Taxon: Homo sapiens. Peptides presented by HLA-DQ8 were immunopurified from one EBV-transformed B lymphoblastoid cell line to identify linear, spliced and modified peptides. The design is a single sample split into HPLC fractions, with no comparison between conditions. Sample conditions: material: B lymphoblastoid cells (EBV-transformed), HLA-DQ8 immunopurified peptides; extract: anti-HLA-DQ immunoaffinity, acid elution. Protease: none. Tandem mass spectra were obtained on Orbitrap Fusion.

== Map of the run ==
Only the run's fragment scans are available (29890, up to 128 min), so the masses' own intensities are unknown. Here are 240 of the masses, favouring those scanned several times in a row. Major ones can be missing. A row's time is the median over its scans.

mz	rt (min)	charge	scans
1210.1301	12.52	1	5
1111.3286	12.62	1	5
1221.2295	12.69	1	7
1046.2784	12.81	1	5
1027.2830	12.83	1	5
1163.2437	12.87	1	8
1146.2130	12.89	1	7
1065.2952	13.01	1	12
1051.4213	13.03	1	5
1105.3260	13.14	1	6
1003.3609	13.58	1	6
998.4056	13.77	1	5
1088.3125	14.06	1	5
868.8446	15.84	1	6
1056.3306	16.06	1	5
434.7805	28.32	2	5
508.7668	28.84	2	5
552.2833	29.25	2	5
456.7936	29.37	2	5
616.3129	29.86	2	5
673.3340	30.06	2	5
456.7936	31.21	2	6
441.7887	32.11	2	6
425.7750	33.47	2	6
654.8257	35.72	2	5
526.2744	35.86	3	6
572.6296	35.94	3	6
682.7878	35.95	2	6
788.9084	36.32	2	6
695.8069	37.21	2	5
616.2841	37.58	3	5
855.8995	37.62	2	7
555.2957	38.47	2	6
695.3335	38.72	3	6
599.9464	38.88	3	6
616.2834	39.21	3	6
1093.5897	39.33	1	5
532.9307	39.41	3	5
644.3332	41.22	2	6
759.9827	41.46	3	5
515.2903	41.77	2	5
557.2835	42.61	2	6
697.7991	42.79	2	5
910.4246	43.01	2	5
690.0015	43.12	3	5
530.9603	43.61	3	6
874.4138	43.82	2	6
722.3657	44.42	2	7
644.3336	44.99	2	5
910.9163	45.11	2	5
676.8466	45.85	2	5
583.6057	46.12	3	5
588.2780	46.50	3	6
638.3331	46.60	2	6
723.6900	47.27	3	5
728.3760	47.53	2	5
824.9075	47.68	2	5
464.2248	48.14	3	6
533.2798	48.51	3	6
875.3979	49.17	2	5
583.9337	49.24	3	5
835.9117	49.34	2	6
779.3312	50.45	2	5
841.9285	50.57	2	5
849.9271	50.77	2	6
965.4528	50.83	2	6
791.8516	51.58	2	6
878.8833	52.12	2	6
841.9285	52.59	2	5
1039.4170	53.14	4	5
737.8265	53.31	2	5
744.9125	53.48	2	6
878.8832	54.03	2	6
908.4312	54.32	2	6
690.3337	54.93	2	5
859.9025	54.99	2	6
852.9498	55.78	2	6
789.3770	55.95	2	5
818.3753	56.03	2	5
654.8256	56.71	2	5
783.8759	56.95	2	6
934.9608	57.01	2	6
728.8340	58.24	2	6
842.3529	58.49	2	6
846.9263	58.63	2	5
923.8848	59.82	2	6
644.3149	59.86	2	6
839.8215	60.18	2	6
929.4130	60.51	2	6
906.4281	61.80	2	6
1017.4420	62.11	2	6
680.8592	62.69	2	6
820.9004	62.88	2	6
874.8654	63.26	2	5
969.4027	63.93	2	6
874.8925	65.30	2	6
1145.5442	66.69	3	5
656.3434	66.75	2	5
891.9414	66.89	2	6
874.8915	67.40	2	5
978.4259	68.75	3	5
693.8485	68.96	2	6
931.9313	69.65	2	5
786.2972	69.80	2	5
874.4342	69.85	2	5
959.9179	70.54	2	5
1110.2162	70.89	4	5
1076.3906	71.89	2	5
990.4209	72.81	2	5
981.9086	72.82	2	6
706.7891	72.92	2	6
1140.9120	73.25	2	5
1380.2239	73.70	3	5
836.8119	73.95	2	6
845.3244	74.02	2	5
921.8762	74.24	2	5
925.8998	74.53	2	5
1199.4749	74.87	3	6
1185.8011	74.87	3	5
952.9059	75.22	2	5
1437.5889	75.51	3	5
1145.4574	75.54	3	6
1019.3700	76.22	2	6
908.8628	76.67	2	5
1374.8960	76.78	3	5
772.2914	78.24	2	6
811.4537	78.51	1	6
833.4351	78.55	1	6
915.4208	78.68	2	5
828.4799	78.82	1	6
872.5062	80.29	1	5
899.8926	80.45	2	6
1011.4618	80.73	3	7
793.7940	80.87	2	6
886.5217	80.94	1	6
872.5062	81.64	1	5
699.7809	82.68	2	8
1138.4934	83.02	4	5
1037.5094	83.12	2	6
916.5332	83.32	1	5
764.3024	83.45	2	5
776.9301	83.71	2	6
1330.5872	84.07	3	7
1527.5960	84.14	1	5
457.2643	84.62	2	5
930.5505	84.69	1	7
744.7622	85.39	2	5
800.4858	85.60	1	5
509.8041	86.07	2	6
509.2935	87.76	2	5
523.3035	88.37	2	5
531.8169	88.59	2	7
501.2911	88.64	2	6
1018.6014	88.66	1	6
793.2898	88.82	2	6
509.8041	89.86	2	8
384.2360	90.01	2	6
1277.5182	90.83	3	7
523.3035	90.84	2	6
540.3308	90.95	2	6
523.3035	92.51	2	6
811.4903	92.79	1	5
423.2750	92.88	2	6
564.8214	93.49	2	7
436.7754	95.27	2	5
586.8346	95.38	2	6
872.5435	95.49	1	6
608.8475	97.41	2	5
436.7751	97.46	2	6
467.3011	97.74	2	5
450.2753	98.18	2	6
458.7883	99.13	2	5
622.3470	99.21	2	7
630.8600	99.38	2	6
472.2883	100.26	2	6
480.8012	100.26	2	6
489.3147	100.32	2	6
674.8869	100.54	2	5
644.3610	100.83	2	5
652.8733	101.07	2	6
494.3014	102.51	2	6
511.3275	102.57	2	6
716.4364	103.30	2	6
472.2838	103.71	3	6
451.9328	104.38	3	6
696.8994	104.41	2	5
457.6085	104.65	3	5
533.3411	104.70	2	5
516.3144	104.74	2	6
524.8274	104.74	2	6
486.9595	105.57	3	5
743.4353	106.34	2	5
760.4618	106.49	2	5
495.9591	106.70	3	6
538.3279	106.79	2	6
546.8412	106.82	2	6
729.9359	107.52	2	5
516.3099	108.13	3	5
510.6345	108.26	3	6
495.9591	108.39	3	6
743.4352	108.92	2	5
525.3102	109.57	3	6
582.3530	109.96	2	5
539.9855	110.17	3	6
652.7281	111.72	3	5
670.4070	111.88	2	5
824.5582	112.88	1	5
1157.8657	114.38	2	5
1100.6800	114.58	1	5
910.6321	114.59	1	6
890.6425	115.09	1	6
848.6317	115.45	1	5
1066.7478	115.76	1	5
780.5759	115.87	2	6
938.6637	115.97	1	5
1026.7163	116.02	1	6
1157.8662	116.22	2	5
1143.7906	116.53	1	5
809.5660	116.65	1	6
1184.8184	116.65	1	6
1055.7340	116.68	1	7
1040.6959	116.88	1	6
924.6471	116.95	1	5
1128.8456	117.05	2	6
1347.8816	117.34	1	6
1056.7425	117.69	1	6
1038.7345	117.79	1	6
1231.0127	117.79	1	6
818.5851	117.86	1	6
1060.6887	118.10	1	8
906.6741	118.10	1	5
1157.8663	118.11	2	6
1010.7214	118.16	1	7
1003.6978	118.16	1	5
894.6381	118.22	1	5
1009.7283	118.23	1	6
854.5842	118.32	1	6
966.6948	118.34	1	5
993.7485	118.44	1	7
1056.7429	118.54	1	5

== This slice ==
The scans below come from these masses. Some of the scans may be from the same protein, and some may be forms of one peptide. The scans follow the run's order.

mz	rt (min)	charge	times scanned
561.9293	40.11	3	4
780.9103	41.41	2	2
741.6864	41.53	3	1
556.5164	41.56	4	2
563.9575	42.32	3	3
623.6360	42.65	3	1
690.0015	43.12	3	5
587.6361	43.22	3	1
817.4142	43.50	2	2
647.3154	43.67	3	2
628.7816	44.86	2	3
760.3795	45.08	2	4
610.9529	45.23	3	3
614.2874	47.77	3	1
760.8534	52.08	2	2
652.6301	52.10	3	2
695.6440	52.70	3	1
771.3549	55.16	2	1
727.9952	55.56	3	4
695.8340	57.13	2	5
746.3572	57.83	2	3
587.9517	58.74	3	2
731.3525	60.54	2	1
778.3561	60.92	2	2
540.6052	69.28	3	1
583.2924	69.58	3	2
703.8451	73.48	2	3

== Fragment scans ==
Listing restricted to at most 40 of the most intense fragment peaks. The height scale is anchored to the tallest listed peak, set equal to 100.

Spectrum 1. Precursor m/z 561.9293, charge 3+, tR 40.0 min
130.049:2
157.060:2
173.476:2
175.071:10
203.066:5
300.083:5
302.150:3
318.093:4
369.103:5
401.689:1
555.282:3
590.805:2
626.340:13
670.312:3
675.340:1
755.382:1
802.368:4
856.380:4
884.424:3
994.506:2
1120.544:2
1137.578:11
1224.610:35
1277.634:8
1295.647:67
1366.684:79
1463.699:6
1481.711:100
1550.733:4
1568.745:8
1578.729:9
Candidate peptides:
1. DSDAASPREEPRAPW, 0.99
Interpreted peaks: 1481.711 -> y13 | 1366.684 -> y12 | 1295.647 -> y11 | 1224.610 -> y10 | 626.340 -> y5 | 1137.578 -> y9 | 175.071 -> a2 | 1277.634 -> y11-H2O | 1568.745 -> y14 | 1463.699 -> y13-H2O | 203.066 -> b2 | 300.083 -> b3-H2O | 318.093 -> b3 | 1550.733 -> y14-H2O | 302.150 -> y2 | 884.424 -> y7 | 1120.544 -> y9-NH3 | 755.382 -> y6

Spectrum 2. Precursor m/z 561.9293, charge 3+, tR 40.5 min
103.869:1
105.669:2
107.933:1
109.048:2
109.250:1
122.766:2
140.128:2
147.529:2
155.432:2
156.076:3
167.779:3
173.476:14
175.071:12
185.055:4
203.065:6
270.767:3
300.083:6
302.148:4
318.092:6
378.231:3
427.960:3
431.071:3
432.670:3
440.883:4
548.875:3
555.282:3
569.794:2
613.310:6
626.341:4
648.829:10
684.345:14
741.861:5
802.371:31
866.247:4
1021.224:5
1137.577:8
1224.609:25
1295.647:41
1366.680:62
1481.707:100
The same precursor as scan 1. The peaks in common include scan 1's b3, y2, y5, y9, y10, y11, y12 and y13.
Candidate peptides:
1. DSDAASPREEPRAPW, 0.99
Interpreted peaks: 1481.707 -> y13 | 1366.680 -> y12 | 1295.647 -> y11 | 1224.609 -> y10 | 175.071 -> a2 | 1137.577 -> y9 | 203.065 -> b2 | 318.092 -> b3 | 300.083 -> b3-H2O | 185.055 -> b2-H2O | 302.148 -> y2 | 626.341 -> y5

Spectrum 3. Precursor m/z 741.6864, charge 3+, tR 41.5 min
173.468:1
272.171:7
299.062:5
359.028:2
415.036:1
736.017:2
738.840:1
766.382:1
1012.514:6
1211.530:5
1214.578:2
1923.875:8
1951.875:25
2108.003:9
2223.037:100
Candidate peptides:
1. DTQFVRFDSDAASPREEPR, 0.90
Interpreted peaks: 2223.037 -> prec | 1951.875 -> b17 | 2108.003 -> y18 | 1923.875 -> a17 | 272.171 -> y2 | 1012.514 -> y9 | 1211.530 -> b10 | 1214.578 -> y11 | 766.382 -> y6-NH3 | 738.840 -> y13 2+

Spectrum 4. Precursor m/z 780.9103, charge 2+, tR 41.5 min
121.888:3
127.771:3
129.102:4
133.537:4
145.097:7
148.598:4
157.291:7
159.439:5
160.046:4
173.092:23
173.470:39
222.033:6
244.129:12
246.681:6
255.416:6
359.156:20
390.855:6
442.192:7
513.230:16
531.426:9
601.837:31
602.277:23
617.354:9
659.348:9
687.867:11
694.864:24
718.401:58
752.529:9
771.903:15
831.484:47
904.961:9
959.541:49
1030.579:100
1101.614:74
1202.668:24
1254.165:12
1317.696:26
Candidate peptides:
1. TAADTAAQITQRKW, 0.99
Interpreted peaks: 1030.579 -> y8 | 1101.614 -> y9 | 718.401 -> y5 | 959.541 -> y7 | 831.484 -> y6 | 601.837 -> y10 2+ | 1317.696 -> y11 | 1202.668 -> y10 | 694.864 -> y12 2+ | 602.277 -> b7 | 173.092 -> b2 | 359.156 -> b4 | 513.230 -> b6-H2O | 771.903 -> prec-H2O 2+ | 244.129 -> b3 | 659.348 -> y11 2+ | 617.354 -> y4 | 442.192 -> b5-H2O | 145.097 -> a2

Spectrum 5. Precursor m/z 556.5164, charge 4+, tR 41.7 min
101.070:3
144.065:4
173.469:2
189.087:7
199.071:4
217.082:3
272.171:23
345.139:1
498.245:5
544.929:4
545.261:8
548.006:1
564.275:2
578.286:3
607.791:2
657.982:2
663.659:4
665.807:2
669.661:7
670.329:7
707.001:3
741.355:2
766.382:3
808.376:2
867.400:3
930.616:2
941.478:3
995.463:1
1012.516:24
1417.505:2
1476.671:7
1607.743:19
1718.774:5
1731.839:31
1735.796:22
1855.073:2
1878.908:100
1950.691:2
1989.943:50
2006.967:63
Candidate peptides:
1. DTQFVRFDSDAASPREEPR, 0.99
Interpreted peaks: 1878.908 -> y16 | 2006.967 -> y17 | 1989.943 -> y17-NH3 | 1731.839 -> y15 | 1012.516 -> y9 | 272.171 -> y2 | 545.261 -> y14 3+ isotope | 1476.671 -> y13 | 189.087 -> a2 | 669.661 -> y17 3+ | 498.245 -> y9-NH3 2+ | 199.071 -> b2-H2O | 544.929 -> y14 3+ | 101.070 -> imm Q | 766.382 -> y6-NH3 | 217.082 -> b2 | 941.478 -> y8 | 564.275 -> y10 2+ | 607.791 -> y11 2+ | 808.376 -> y14-NH3 2+ | 345.139 -> b3

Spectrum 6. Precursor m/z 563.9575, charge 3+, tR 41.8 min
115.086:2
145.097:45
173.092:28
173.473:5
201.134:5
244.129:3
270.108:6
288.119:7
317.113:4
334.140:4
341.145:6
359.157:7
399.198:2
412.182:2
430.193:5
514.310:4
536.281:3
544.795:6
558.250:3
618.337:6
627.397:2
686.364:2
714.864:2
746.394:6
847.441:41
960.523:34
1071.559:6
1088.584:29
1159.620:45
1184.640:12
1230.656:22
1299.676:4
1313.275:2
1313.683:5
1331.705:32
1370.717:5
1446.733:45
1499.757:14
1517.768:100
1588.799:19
Compared with scan 4, this peptide measures about 129.04 Da heavier. The peaks in common include that scan's b2, b3 and b4. Moved by the same mass: that scan's y4 to 746.394 (y5 here), y5 to 847.441 (y6 here), y6 to 960.523 (y7 here), y7 to 1088.584 (y8 here), y8 to 1159.620 (y9 here).
Candidate peptides:
1. TAADTAAQITQRKWE, 0.99
Interpreted peaks: 1517.768 -> y13 | 1159.620 -> y9 | 145.097 -> a2 | 1446.733 -> y12 | 847.441 -> y6 | 960.523 -> y7 | 1331.705 -> y11 | 1088.584 -> y8 | 173.092 -> b2 | 1230.656 -> y10 | 1588.799 -> y14 | 1499.757 -> y13-H2O | 288.119 -> internal ADT | 359.157 -> b4 | 746.394 -> y5 | 270.108 -> internal ADT-H2O | 341.145 -> b4-H2O | 544.795 -> y8 2+ | 1071.559 -> y8-NH3 | 618.337 -> y4 | 1313.683 -> y11-H2O | 514.310 -> internal TQRK | 334.140 -> y2 | 536.281 -> y8-NH3 2+ | 244.129 -> b3 | 714.864 -> y12-H2O 2+

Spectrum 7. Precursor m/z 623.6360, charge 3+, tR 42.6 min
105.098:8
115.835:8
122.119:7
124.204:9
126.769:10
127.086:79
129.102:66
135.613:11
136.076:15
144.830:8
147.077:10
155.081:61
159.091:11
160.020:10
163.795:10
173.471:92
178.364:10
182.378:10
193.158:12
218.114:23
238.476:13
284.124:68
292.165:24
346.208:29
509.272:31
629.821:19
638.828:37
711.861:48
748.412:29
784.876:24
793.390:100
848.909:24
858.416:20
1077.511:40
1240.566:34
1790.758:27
Candidate peptides:
1. GPEYWDRNTQIYKAQ, 0.99
Interpreted peaks: 793.390 -> y12 2+ | 127.086 -> a2 | 284.124 -> b3 | 155.081 -> b2 | 711.861 -> y11 2+ | 509.272 -> y4 | 346.208 -> y3 | 848.909 -> y13-H2O 2+ | 784.876 -> y12-NH3 2+ | 292.165 -> internal YK | 218.114 -> y2 | 136.076 -> imm Y | 159.091 -> imm W | 147.077 -> y1

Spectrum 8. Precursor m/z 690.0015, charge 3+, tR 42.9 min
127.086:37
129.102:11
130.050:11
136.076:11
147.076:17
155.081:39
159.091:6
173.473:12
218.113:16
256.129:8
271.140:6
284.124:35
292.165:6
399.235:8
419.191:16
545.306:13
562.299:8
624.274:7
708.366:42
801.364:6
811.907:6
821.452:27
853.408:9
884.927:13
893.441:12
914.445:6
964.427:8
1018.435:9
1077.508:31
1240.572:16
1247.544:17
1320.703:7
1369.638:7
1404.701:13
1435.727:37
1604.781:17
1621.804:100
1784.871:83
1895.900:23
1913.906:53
Relative to scan 7, this peptide measures about 199.10 Da heavier. The peaks in common include scan 7's b2, b3, y1 and y2. Shifted by that mass: that scan's y3 to 545.306 (y5 here), y4 to 708.366 (y6 here).
Candidate peptides:
1. GPEYWDRNTQIYKAQAQ, 0.99
Interpreted peaks: 1621.804 -> y13 | 1784.871 -> y14 | 1913.906 -> y15 | 708.366 -> y6 | 155.081 -> b2 | 127.086 -> a2 | 1435.727 -> y12 | 284.124 -> b3 | 821.452 -> y7 | 1895.900 -> y15-H2O | 1604.781 -> y13-NH3 | 1247.544 -> b10 | 147.076 -> y1 | 218.113 -> y2 | 545.306 -> y5 | 130.050 -> y1-NH3 | 136.076 -> imm Y | 1018.435 -> b8 | 853.408 -> b14-NH3 2+ | 399.235 -> internal KAQA | 256.129 -> a3 | 624.274 -> b10 2+ | 1320.703 -> y11 | 271.140 -> internal AQA | 292.165 -> internal YK | 159.091 -> imm W

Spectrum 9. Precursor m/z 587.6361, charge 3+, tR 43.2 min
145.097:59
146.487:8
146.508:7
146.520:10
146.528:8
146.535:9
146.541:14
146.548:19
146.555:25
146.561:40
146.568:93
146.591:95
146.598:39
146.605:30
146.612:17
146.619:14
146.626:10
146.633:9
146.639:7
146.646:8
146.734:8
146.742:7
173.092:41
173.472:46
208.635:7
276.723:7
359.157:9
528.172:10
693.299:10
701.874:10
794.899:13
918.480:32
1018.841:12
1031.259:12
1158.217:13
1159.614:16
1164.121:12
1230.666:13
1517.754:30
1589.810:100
Against scan 6, the neutral mass is about 71.04 Da heavier. Recurring here: that scan's b2 and b4. Moved by the same mass: scan 6's y6 to 918.480 (y7 here), y8 to 1159.614 (y9 here), y9 to 1230.666 (y10 here), y12 to 1517.754 (y13 here).
Candidate peptides:
1. TAADTAAQITQRKWEA, 0.90
Interpreted peaks: 145.097 -> a2 | 173.092 -> b2 | 918.480 -> y7 | 1517.754 -> y13 | 1159.614 -> y9 | 794.899 -> y14 2+ | 1230.666 -> y10 | 701.874 -> y12 2+ | 359.157 -> b4

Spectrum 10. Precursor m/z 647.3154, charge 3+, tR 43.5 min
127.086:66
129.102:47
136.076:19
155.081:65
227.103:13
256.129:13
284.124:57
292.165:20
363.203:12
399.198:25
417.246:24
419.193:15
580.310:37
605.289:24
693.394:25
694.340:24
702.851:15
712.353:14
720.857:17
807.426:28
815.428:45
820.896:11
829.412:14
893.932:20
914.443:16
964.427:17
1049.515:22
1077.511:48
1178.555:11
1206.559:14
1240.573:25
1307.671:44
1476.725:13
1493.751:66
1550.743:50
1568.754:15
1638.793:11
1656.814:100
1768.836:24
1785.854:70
Compared with scan 7, the neutral mass is about 71.04 Da heavier. Shared peaks include scan 7's b2 and b3. Moved by the same mass: scan 7's y3 to 417.246 (y4 here), y4 to 580.310 (y5 here).
Candidate peptides:
1. GPEYWDRNTQIYKAQA, 0.90
Interpreted peaks: 1656.814 -> y13 | 1785.854 -> y14 | 127.086 -> a2 | 1493.751 -> y12 | 155.081 -> b2 | 284.124 -> b3 | 1307.671 -> y11 | 580.310 -> y5 | 693.394 -> y6 | 417.246 -> y4 | 1768.836 -> y14-NH3 | 292.165 -> internal YK | 136.076 -> imm Y | 256.129 -> a3 | 227.103 -> internal PE | 1476.725 -> y12-NH3 | 363.203 -> internal YKA | 1638.793 -> y13-H2O

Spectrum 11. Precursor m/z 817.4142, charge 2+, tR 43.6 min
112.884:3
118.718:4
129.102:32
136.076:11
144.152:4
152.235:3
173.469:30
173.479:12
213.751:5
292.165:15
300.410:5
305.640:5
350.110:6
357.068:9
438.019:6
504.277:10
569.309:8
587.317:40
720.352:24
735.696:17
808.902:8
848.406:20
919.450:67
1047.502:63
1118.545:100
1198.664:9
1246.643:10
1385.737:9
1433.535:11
Candidate peptides:
1. [Gln->pyro-Glu]-QIYKAQAQTDRESL, 0.99
Interpreted peaks: 1118.545 -> y10 | 919.450 -> y8 | 1047.502 -> y9 | 587.317 -> b5 | 720.352 -> y6 | 848.406 -> y7 | 292.165 -> internal YK | 136.076 -> imm Y | 504.277 -> y4 | 1246.643 -> y11 | 808.902 -> prec-NH3 2+ | 569.309 -> b5-H2O

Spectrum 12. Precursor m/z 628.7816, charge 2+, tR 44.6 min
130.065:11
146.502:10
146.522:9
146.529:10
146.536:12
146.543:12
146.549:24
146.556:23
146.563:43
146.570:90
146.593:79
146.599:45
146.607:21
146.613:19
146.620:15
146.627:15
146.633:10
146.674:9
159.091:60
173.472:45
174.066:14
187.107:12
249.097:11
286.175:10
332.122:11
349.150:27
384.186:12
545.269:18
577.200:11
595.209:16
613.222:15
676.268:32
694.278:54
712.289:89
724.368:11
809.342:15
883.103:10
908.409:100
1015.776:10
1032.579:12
Candidate peptides:
1. EHGDSSVPVWSG, 0.90
Interpreted peaks: 908.409 -> b9 | 712.289 -> b7 | 159.091 -> imm W | 694.278 -> b7-H2O | 349.150 -> y3 | 545.269 -> y5 | 595.209 -> b6-H2O | 809.342 -> b8 | 613.222 -> b6 | 249.097 -> b2-H2O

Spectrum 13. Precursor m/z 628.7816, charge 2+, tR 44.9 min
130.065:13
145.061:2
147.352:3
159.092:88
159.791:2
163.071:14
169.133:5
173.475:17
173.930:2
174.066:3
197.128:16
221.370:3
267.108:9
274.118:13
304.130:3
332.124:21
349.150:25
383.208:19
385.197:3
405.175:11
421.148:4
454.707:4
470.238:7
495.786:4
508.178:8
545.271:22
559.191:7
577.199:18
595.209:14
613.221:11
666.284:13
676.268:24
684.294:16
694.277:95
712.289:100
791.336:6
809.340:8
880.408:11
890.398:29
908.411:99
Same precursor as scan 12 and at about the same time. Recurring here: scan 12's b6, b7, b8, b9, y3 and y5.
Candidate peptides:
1. EHGDSSVPVWSG, 0.98
Interpreted peaks: 712.289 -> b7 | 908.411 -> b9 | 694.277 -> b7-H2O | 159.092 -> imm W | 890.398 -> b9-H2O | 349.150 -> y3 | 545.271 -> y5 | 383.208 -> internal PVW | 197.128 -> internal VP | 684.294 -> a7 | 595.209 -> b6-H2O | 163.071 -> y2 | 274.118 -> internal WS | 613.221 -> b6 | 880.408 -> a9 | 405.175 -> b8 2+ | 267.108 -> b2 | 508.178 -> b5-H2O | 809.340 -> b8 | 470.238 -> internal PVWS | 791.336 -> b8-H2O | 169.133 -> internal VP-CO | 454.707 -> b9 2+ | 421.148 -> b4-H2O | 145.061 -> y2-H2O

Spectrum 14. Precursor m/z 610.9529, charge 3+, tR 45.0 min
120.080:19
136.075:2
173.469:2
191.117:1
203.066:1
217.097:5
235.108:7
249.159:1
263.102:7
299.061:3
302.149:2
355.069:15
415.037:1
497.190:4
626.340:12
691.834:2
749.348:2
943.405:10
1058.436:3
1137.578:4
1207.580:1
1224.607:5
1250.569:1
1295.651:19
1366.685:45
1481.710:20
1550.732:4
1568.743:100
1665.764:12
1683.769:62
Relative to scan 1, the neutral mass is about 147.07 Da heavier. Shared peaks include that scan's y2, y5, y9, y10, y11, y12, y13 and y14.
Candidate peptides:
1. FDSDAASPREEPRAPW, 0.99
Interpreted peaks: 1568.743 -> y14 | 1683.769 -> y15 | 1366.685 -> y12 | 1481.710 -> y13 | 1295.651 -> y11 | 120.080 -> imm F | 1665.764 -> y15-H2O | 626.340 -> y5 | 235.108 -> a2 | 263.102 -> b2 | 1224.607 -> y10 | 1137.578 -> y9 | 1550.732 -> y14-H2O | 302.149 -> y2 | 1207.580 -> y10-NH3 | 203.066 -> internal DS

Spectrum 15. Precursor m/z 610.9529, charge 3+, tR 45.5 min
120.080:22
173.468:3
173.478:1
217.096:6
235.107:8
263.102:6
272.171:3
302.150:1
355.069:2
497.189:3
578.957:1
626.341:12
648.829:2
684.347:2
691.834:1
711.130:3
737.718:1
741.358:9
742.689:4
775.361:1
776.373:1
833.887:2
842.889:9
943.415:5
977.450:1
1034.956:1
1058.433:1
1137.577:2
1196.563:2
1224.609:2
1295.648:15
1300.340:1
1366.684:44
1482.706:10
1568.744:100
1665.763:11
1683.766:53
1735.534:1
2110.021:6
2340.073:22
Same precursor as scan 14. Shared peaks include that scan's y2, y5, y9, y10, y11, y12, y14 and y15.
Candidate peptides:
1. FDSDAASPREEPRAPW, 0.99
Interpreted peaks: 1568.744 -> y14 | 1683.766 -> y15 | 1366.684 -> y12 | 120.080 -> imm F | 1295.648 -> y11 | 626.341 -> y5 | 1665.763 -> y15-H2O | 741.358 -> y13 2+ | 235.107 -> a2 | 263.102 -> b2 | 1137.577 -> y9 | 1224.609 -> y10 | 302.150 -> y2

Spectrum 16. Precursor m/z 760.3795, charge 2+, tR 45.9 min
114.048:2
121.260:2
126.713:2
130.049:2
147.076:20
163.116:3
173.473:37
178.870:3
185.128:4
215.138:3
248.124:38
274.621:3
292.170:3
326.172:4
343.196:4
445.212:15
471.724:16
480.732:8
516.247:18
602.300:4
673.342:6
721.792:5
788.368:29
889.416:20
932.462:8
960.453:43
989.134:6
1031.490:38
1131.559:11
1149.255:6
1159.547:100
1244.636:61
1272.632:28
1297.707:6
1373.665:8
Candidate peptides:
1. RSWTAADTAAQITQ, 0.99
Interpreted peaks: 1159.547 -> b11 | 1244.636 -> a12 | 960.453 -> b9 | 248.124 -> y2 | 1031.490 -> b10 | 788.368 -> b7 | 1272.632 -> b12 | 889.416 -> b8 | 147.076 -> y1 | 516.247 -> b10 2+ | 471.724 -> b9-H2O 2+ | 445.212 -> b8 2+ | 1131.559 -> a11 | 932.462 -> a9 | 480.732 -> b9 2+ | 673.342 -> b6 | 602.300 -> b5 | 343.196 -> y3-H2O | 215.138 -> internal IT | 130.049 -> y1-NH3

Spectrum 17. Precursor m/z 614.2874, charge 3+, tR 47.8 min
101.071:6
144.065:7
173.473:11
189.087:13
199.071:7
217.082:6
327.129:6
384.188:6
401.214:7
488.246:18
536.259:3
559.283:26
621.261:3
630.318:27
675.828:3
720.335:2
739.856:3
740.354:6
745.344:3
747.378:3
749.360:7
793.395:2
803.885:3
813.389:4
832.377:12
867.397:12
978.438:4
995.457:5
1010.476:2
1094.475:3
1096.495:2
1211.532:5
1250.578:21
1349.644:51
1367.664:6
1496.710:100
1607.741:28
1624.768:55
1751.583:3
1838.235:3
Against scan 5, this peptide measures about 382.20 Da lighter. Shared peaks include that scan's b2. Moved by the same mass: scan 5's y8 to 559.283 (y5 here), y9 to 630.318 (y6 here), y13 to 1094.475 (y10 here), y15 to 1349.644 (y12 here), y16 to 1496.710 (y13 here).
Candidate peptides:
1. DTQFVRFDSDAASPRE, 0.99
Interpreted peaks: 1496.710 -> y13 | 1624.768 -> y14 | 1349.644 -> y12 | 1607.741 -> y14-NH3 | 630.318 -> y6 | 559.283 -> y5 | 1250.578 -> y11 | 488.246 -> y4 | 189.087 -> a2 | 832.377 -> y8 | 401.214 -> y3 | 199.071 -> b2-H2O | 384.188 -> y3-NH3 | 327.129 -> b3-H2O | 217.082 -> b2 | 101.071 -> imm Q | 1211.532 -> b10 | 747.378 -> b6 | 745.344 -> y7 | 803.885 -> y14-H2O 2+ | 739.856 -> y13-H2O 2+ | 1094.475 -> y10 | 1096.495 -> b9

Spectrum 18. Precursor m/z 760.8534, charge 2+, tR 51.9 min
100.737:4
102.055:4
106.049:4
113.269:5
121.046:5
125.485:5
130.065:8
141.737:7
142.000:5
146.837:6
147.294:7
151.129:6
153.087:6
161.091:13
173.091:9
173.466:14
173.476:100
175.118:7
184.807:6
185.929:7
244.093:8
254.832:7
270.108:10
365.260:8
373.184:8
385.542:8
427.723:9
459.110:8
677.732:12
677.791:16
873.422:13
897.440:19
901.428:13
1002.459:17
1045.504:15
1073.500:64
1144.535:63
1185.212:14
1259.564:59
Candidate peptides:
1. NEDLRSWTAADTAA, 0.99
Interpreted peaks: 1073.500 -> b9 | 1144.535 -> b10 | 1259.564 -> b11 | 1002.459 -> b8 | 1045.504 -> a9 | 161.091 -> y2 | 244.093 -> b2 | 102.055 -> imm E

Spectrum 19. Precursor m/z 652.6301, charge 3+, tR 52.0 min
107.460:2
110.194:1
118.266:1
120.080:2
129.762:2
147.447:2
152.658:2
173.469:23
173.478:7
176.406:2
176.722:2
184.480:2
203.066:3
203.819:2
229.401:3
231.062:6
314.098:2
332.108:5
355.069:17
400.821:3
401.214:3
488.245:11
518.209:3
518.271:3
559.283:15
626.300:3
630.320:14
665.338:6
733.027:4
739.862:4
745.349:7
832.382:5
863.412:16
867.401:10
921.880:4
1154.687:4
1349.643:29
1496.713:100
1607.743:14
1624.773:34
Against scan 17, the neutral mass is about 115.03 Da heavier. Shared peaks include scan 17's y4, y5, y6, y7, y8, y12, y13 and y14. Shifted by that mass: scan 17's b2 to 332.108 (b3 here).
Candidate peptides:
1. DDTQFVRFDSDAASPRE, 0.99
Interpreted peaks: 1496.713 -> y13 | 1624.773 -> y14 | 1349.643 -> y12 | 863.412 -> y15 2+ | 559.283 -> y5 | 630.320 -> y6 | 1607.743 -> y14-NH3 | 488.245 -> y4 | 745.349 -> y7 | 231.062 -> b2 | 332.108 -> b3 | 832.382 -> y8 | 739.862 -> y13-H2O 2+ | 203.066 -> a2 | 401.214 -> y3 | 518.271 -> internal VRFD | 120.080 -> imm F | 314.098 -> b3-H2O

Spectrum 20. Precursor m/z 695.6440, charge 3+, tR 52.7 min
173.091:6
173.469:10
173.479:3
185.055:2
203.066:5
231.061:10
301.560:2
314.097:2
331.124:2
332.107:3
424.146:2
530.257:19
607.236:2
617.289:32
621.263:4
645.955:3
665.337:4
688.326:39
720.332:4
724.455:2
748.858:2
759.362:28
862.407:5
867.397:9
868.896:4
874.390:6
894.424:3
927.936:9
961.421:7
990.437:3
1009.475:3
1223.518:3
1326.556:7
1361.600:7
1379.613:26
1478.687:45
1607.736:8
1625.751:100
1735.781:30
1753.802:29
Relative to scan 19, this peptide measures about 129.04 Da heavier. The peaks in common include that scan's b2 and b3. Moved by the same mass: scan 19's y3 to 530.257 (y4 here), y4 to 617.289 (y5 here), y5 to 688.326 (y6 here), y6 to 759.362 (y7 here), y7 to 874.390 (y8 here).
Candidate peptides:
1. DDTQFVRFDSDAASPREE, 0.99
Interpreted peaks: 1625.751 -> y14 | 1478.687 -> y13 | 688.326 -> y6 | 617.289 -> y5 | 1753.802 -> y15 | 759.362 -> y7 | 1379.613 -> y12 | 530.257 -> y4 | 231.061 -> b2 | 927.936 -> y16 2+ | 1607.736 -> y14-H2O | 1326.556 -> b11 | 961.421 -> y9 | 1361.600 -> y12-H2O | 874.390 -> y8 | 203.066 -> a2 | 862.407 -> b7 | 868.896 -> y15-NH3 2+ | 1223.518 -> y11 | 332.107 -> b3 | 1009.475 -> b8 | 607.236 -> b5 | 314.097 -> b3-H2O

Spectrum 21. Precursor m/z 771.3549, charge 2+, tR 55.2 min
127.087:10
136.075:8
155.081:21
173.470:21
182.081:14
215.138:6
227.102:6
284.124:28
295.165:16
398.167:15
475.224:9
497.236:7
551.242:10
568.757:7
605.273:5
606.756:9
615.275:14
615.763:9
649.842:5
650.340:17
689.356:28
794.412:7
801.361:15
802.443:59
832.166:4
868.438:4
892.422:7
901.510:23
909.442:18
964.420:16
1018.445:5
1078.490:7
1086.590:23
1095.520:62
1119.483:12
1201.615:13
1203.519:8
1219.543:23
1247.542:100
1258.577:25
Relative to scan 7, this peptide measures about 327.19 Da lighter. The peaks in common include that scan's b2 and b3. Moved by the same mass: scan 7's y4 to 182.081 (y1 here).
Candidate peptides:
1. GPEYWDRNTQIY, 0.99
Interpreted peaks: 1247.542 -> b10 | 1095.520 -> y8 | 284.124 -> b3 | 1258.577 -> y9 | 1219.543 -> a10 | 155.081 -> b2 | 909.442 -> y7 | 295.165 -> y2 | 182.081 -> y1 | 615.275 -> b10-H2O 2+ | 1119.483 -> b9 | 551.242 -> b9-H2O 2+ | 127.087 -> a2 | 615.763 -> b10-NH3 2+ | 136.075 -> imm Y | 794.412 -> y6 | 1078.490 -> y8-NH3 | 892.422 -> y7-NH3 | 227.102 -> internal PE | 1018.445 -> b8

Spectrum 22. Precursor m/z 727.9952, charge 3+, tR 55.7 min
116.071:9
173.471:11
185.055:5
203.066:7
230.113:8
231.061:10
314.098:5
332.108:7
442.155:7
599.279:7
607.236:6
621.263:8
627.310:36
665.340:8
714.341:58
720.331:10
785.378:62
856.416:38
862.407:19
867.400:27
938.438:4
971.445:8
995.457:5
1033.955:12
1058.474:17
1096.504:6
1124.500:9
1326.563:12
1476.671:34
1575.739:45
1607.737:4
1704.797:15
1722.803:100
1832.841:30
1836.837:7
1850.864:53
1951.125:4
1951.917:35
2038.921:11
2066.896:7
Relative to scan 20, this peptide measures about 97.05 Da heavier. Recurring here: scan 20's b2, b3, b5, b7 and b11. Shifted by that mass: that scan's y4 to 627.310 (y5 here), y5 to 714.341 (y6 here), y6 to 785.378 (y7 here), y7 to 856.416 (y8 here), y8 to 971.445 (y9 here).
Candidate peptides:
1. DDTQFVRFDSDAASPREEP, 0.99
Interpreted peaks: 1722.803 -> y15 | 785.378 -> y7 | 714.341 -> y6 | 1850.864 -> y16 | 1575.739 -> y14 | 856.416 -> y8 | 627.310 -> y5 | 1951.917 -> y17 | 1476.671 -> y13 | 1832.841 -> y16-H2O | 862.407 -> b7 | 1058.474 -> y10 | 1704.797 -> y15-H2O | 1326.563 -> b11 | 1033.955 -> b18 2+ | 2038.921 -> a18 | 231.061 -> b2 | 116.071 -> y1 | 1124.500 -> b9 | 971.445 -> y9 | 230.113 -> internal TQ | 332.108 -> b3 | 203.066 -> a2 | 2066.896 -> b18 | 442.155 -> b4-H2O | 1096.504 -> a9 | 607.236 -> b5 | 314.098 -> b3-H2O

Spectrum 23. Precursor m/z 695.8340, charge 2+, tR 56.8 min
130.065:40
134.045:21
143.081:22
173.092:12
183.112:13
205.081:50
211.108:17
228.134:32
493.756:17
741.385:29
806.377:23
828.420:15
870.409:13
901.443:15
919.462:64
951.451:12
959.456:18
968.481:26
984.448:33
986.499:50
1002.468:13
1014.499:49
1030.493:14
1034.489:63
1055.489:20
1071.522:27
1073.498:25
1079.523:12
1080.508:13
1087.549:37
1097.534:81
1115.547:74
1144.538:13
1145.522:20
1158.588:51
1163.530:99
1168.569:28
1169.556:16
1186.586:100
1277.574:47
Candidate peptides:
1. LNEDLRSWTAAD, 0.99
Interpreted peaks: 1186.586 -> b10 | 1163.530 -> y10 | 1097.534 -> b9-H2O | 1115.547 -> b9 | 919.462 -> y8 | 1034.489 -> y9 | 1158.588 -> a10 | 986.499 -> a8 | 205.081 -> y2 | 1014.499 -> b8 | 1277.574 -> y11 | 1087.549 -> a9 | 228.134 -> b2 | 741.385 -> b6 | 1168.569 -> b10-H2O | 806.377 -> y7 | 143.081 -> internal AA | 134.045 -> y1 | 1145.522 -> y10-H2O | 211.108 -> b2-NH3 | 1169.556 -> b10-NH3 | 901.443 -> y8-H2O | 828.420 -> b7 | 173.092 -> internal TA

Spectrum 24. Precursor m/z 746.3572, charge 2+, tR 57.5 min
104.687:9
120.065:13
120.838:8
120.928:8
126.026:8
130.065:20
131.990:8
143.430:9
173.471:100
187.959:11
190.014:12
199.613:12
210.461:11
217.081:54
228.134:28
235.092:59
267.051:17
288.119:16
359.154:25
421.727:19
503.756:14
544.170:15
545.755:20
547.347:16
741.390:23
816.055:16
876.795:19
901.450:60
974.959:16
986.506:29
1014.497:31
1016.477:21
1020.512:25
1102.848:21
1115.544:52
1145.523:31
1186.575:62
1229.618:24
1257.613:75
Relative to scan 23, the neutral mass is about 101.05 Da heavier. Recurring here: that scan's b2, b6, b8, b9 and b10. Shifted by that mass: scan 23's y1 to 235.092 (y2 here), y8 to 1020.512 (y9 here).
Candidate peptides:
1. LNEDLRSWTAADT, 0.99
Interpreted peaks: 1257.613 -> b11 | 1186.575 -> b10 | 235.092 -> y2 | 217.081 -> y2-H2O | 1115.544 -> b9 | 1014.497 -> b8 | 986.506 -> a8 | 228.134 -> b2 | 1020.512 -> y9 | 359.154 -> y4-H2O | 1229.618 -> a11 | 741.390 -> b6 | 288.119 -> y3-H2O | 120.065 -> y1

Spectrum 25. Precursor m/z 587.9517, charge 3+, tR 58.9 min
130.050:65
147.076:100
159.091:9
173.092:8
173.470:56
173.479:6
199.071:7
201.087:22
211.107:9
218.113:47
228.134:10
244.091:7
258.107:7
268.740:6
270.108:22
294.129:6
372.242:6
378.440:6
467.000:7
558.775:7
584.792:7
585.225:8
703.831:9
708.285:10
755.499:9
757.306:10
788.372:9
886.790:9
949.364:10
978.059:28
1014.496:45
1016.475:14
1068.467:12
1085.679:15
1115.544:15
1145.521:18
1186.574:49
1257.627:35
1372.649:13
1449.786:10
Relative to scan 24, the neutral mass is about 270.13 Da heavier. Recurring here: that scan's b2, b8, b9, b10 and b11.
Candidate peptides:
1. LNEDLRSWTAADTAAQ, 0.99
Interpreted peaks: 147.076 -> y1 | 130.050 -> y1-NH3 | 1186.574 -> b10 | 218.113 -> y2 | 1014.496 -> b8 | 1257.627 -> b11 | 201.087 -> y2-NH3 | 1115.544 -> b9 | 1372.649 -> b12 | 228.134 -> b2 | 159.091 -> imm W | 211.107 -> b2-NH3 | 173.092 -> internal TA | 244.091 -> internal NE | 584.792 -> b10-H2O 2+ | 258.107 -> internal AAD

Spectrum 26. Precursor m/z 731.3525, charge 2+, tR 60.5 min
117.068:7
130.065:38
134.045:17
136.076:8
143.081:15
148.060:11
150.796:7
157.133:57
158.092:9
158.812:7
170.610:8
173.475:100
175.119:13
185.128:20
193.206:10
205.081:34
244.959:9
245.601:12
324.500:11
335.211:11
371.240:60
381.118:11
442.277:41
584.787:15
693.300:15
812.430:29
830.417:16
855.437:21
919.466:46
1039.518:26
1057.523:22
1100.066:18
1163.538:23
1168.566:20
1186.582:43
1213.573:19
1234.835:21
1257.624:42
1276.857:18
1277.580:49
Against scan 23, this peptide measures about 71.04 Da heavier. Recurring here: scan 23's y1, y2, y8, y10 and y11. Moved by the same mass: scan 23's b6 to 812.430 (b7 here), b9 to 1186.582 (b10 here), b10 to 1257.624 (b11 here).
Candidate peptides:
1. ALNEDLRSWTAAD, 0.99
Interpreted peaks: 157.133 -> a2 | 1277.580 -> y11 | 919.466 -> y8 | 1186.582 -> b10 | 1257.624 -> b11 | 205.081 -> y2 | 812.430 -> b7 | 1163.538 -> y10 | 185.128 -> b2 | 1168.566 -> b10-H2O | 134.045 -> y1 | 143.081 -> internal AA | 584.787 -> b10-H2O 2+

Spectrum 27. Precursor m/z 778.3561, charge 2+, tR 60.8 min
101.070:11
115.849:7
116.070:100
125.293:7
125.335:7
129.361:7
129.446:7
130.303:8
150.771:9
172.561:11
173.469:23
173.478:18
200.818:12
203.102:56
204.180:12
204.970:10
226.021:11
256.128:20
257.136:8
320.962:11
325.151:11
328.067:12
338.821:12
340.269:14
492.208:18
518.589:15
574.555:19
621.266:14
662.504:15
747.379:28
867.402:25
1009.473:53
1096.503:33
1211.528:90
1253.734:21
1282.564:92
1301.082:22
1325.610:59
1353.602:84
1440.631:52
Relative to scan 17, the neutral mass is about 285.14 Da lighter. Shared peaks include scan 17's b6, b9 and b10. Shifted by that mass: that scan's y3 to 116.070 (y1 here), y4 to 203.102 (y2 here).
Candidate peptides:
1. DTQFVRFDSDAASP, 0.99
Interpreted peaks: 116.070 -> y1 | 1282.564 -> b11 | 1211.528 -> b10 | 1353.602 -> b12 | 1325.610 -> a12 | 203.102 -> y2 | 1009.473 -> b8 | 1440.631 -> b13 | 1096.503 -> b9 | 747.379 -> b6 | 256.128 -> y3-H2O | 492.208 -> b4 | 101.070 -> imm Q

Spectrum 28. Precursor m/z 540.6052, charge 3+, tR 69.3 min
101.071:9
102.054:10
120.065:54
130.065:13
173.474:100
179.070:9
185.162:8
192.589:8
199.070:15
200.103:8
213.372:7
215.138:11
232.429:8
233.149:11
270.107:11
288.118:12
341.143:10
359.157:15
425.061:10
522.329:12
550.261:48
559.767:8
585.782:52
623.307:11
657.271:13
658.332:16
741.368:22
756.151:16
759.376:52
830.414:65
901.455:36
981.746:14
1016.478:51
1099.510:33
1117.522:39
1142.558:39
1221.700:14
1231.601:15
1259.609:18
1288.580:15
Candidate peptides:
1. DLRSWTAADTAAQIT, 0.99
Interpreted peaks: 830.414 -> b7 | 120.065 -> y1 | 759.376 -> b6 | 585.782 -> b11-H2O 2+ | 1016.478 -> b9 | 550.261 -> b10-H2O 2+ | 1117.522 -> b10 | 901.455 -> b8 | 1099.510 -> b10-H2O | 741.368 -> b6-H2O | 1259.609 -> b12 | 658.332 -> b5 | 359.157 -> internal TAAD | 1231.601 -> a12 | 288.118 -> internal ADT | 233.149 -> y2 | 215.138 -> y2-H2O | 270.107 -> internal ADT-H2O | 102.054 -> y1-H2O | 101.071 -> imm Q | 200.103 -> internal AQ

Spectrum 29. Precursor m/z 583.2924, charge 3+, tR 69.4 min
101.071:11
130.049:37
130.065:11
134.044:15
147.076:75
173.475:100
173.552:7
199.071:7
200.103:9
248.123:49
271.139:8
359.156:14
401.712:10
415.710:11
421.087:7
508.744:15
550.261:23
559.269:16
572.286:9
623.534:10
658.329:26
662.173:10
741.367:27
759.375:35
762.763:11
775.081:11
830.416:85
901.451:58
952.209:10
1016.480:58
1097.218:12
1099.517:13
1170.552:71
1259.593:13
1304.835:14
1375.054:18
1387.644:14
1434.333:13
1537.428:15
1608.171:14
Compared with scan 28, this peptide measures about 128.06 Da heavier. Shared peaks include scan 28's b5, b6, b7, b8, b9 and b12. Moved by the same mass: that scan's y1 to 248.123 (y2 here).
Candidate peptides:
1. DLRSWTAADTAAQITQ, 0.99
Interpreted peaks: 830.416 -> b7 | 147.076 -> y1 | 1170.552 -> b11-H2O | 1016.480 -> b9 | 901.451 -> b8 | 248.123 -> y2 | 130.049 -> y1-NH3 | 759.375 -> b6 | 741.367 -> b6-H2O | 658.329 -> b5 | 550.261 -> b10-H2O 2+ | 559.269 -> b10 2+ | 508.744 -> b9 2+ | 359.156 -> internal TAAD | 1387.644 -> b13 | 1099.517 -> b10-H2O | 1259.593 -> b12 | 415.710 -> b7 2+ | 101.071 -> imm Q | 200.103 -> internal AQ | 271.139 -> internal AAQ

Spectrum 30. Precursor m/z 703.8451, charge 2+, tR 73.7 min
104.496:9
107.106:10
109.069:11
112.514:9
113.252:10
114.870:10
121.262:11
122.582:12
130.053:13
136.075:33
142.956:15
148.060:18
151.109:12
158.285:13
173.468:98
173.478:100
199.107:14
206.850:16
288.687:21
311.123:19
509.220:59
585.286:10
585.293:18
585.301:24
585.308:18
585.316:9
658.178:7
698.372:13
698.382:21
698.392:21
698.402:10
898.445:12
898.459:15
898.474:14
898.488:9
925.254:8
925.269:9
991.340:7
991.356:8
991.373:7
Candidate peptides: no reliable match

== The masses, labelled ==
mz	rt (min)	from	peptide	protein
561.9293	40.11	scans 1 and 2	DSDAASPREEPRAPW	HLA-B
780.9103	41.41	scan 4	TAADTAAQITQRKW	HLA-B
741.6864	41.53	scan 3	DTQFVRFDSDAASPREEPR	HLA-B
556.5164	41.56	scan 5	DTQFVRFDSDAASPREEPR	HLA-B
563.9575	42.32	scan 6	TAADTAAQITQRKWE	HLA-B
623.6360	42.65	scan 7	GPEYWDRNTQIYKAQ	HLA-B
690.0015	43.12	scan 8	GPEYWDRNTQIYKAQAQ	HLA-B
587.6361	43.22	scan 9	TAADTAAQITQRKWEA	HLA-B
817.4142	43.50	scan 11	[Gln->pyro-Glu]-QIYKAQAQTDRESL	HLA-B
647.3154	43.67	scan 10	GPEYWDRNTQIYKAQA	HLA-B
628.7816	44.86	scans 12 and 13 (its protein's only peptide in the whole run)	EHGDSSVPVWSG	LDHA (or a close relative) (rests on one peptide)
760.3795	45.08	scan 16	RSWTAADTAAQITQ	HLA-B (or a close relative)
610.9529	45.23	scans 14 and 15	FDSDAASPREEPRAPW	HLA-B
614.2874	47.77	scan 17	DTQFVRFDSDAASPRE	HLA-B
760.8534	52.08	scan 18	NEDLRSWTAADTAA	HLA-B (or a close relative)
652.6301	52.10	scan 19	DDTQFVRFDSDAASPRE	HLA-B
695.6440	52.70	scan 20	DDTQFVRFDSDAASPREE	HLA-B
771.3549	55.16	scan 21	GPEYWDRNTQIY	HLA-B
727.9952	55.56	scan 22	DDTQFVRFDSDAASPREEP	HLA-B
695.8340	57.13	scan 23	LNEDLRSWTAAD	HLA-B (or a close relative)
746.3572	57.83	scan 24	LNEDLRSWTAADT	HLA-B (or a close relative)
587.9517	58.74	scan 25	LNEDLRSWTAADTAAQ	HLA-B (or a close relative)
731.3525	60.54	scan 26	ALNEDLRSWTAAD	HLA-B (or a close relative)
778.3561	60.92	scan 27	DTQFVRFDSDAASP	HLA-B (or a close relative)
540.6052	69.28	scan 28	DLRSWTAADTAAQIT	HLA-B (or a close relative)
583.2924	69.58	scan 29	DLRSWTAADTAAQITQ	HLA-B (or a close relative)
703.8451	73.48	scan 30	unassigned	-

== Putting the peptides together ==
- Scans 1, 2, 3, 4, 5, 6, 7, 8, 9, 10, 11, 14, 15, 16, 17, 18, 19, 20, 21, 22, 23, 24, 25, 26, 27, 28 and 29: 24 peptides of HLA class I histocompatibility antigen, B alpha chain (HLA-B, P01889). These scans cover residues 53-75, 80-102 and 149-173 of its 362 residues. 9 of the peptides could also come from a close relative.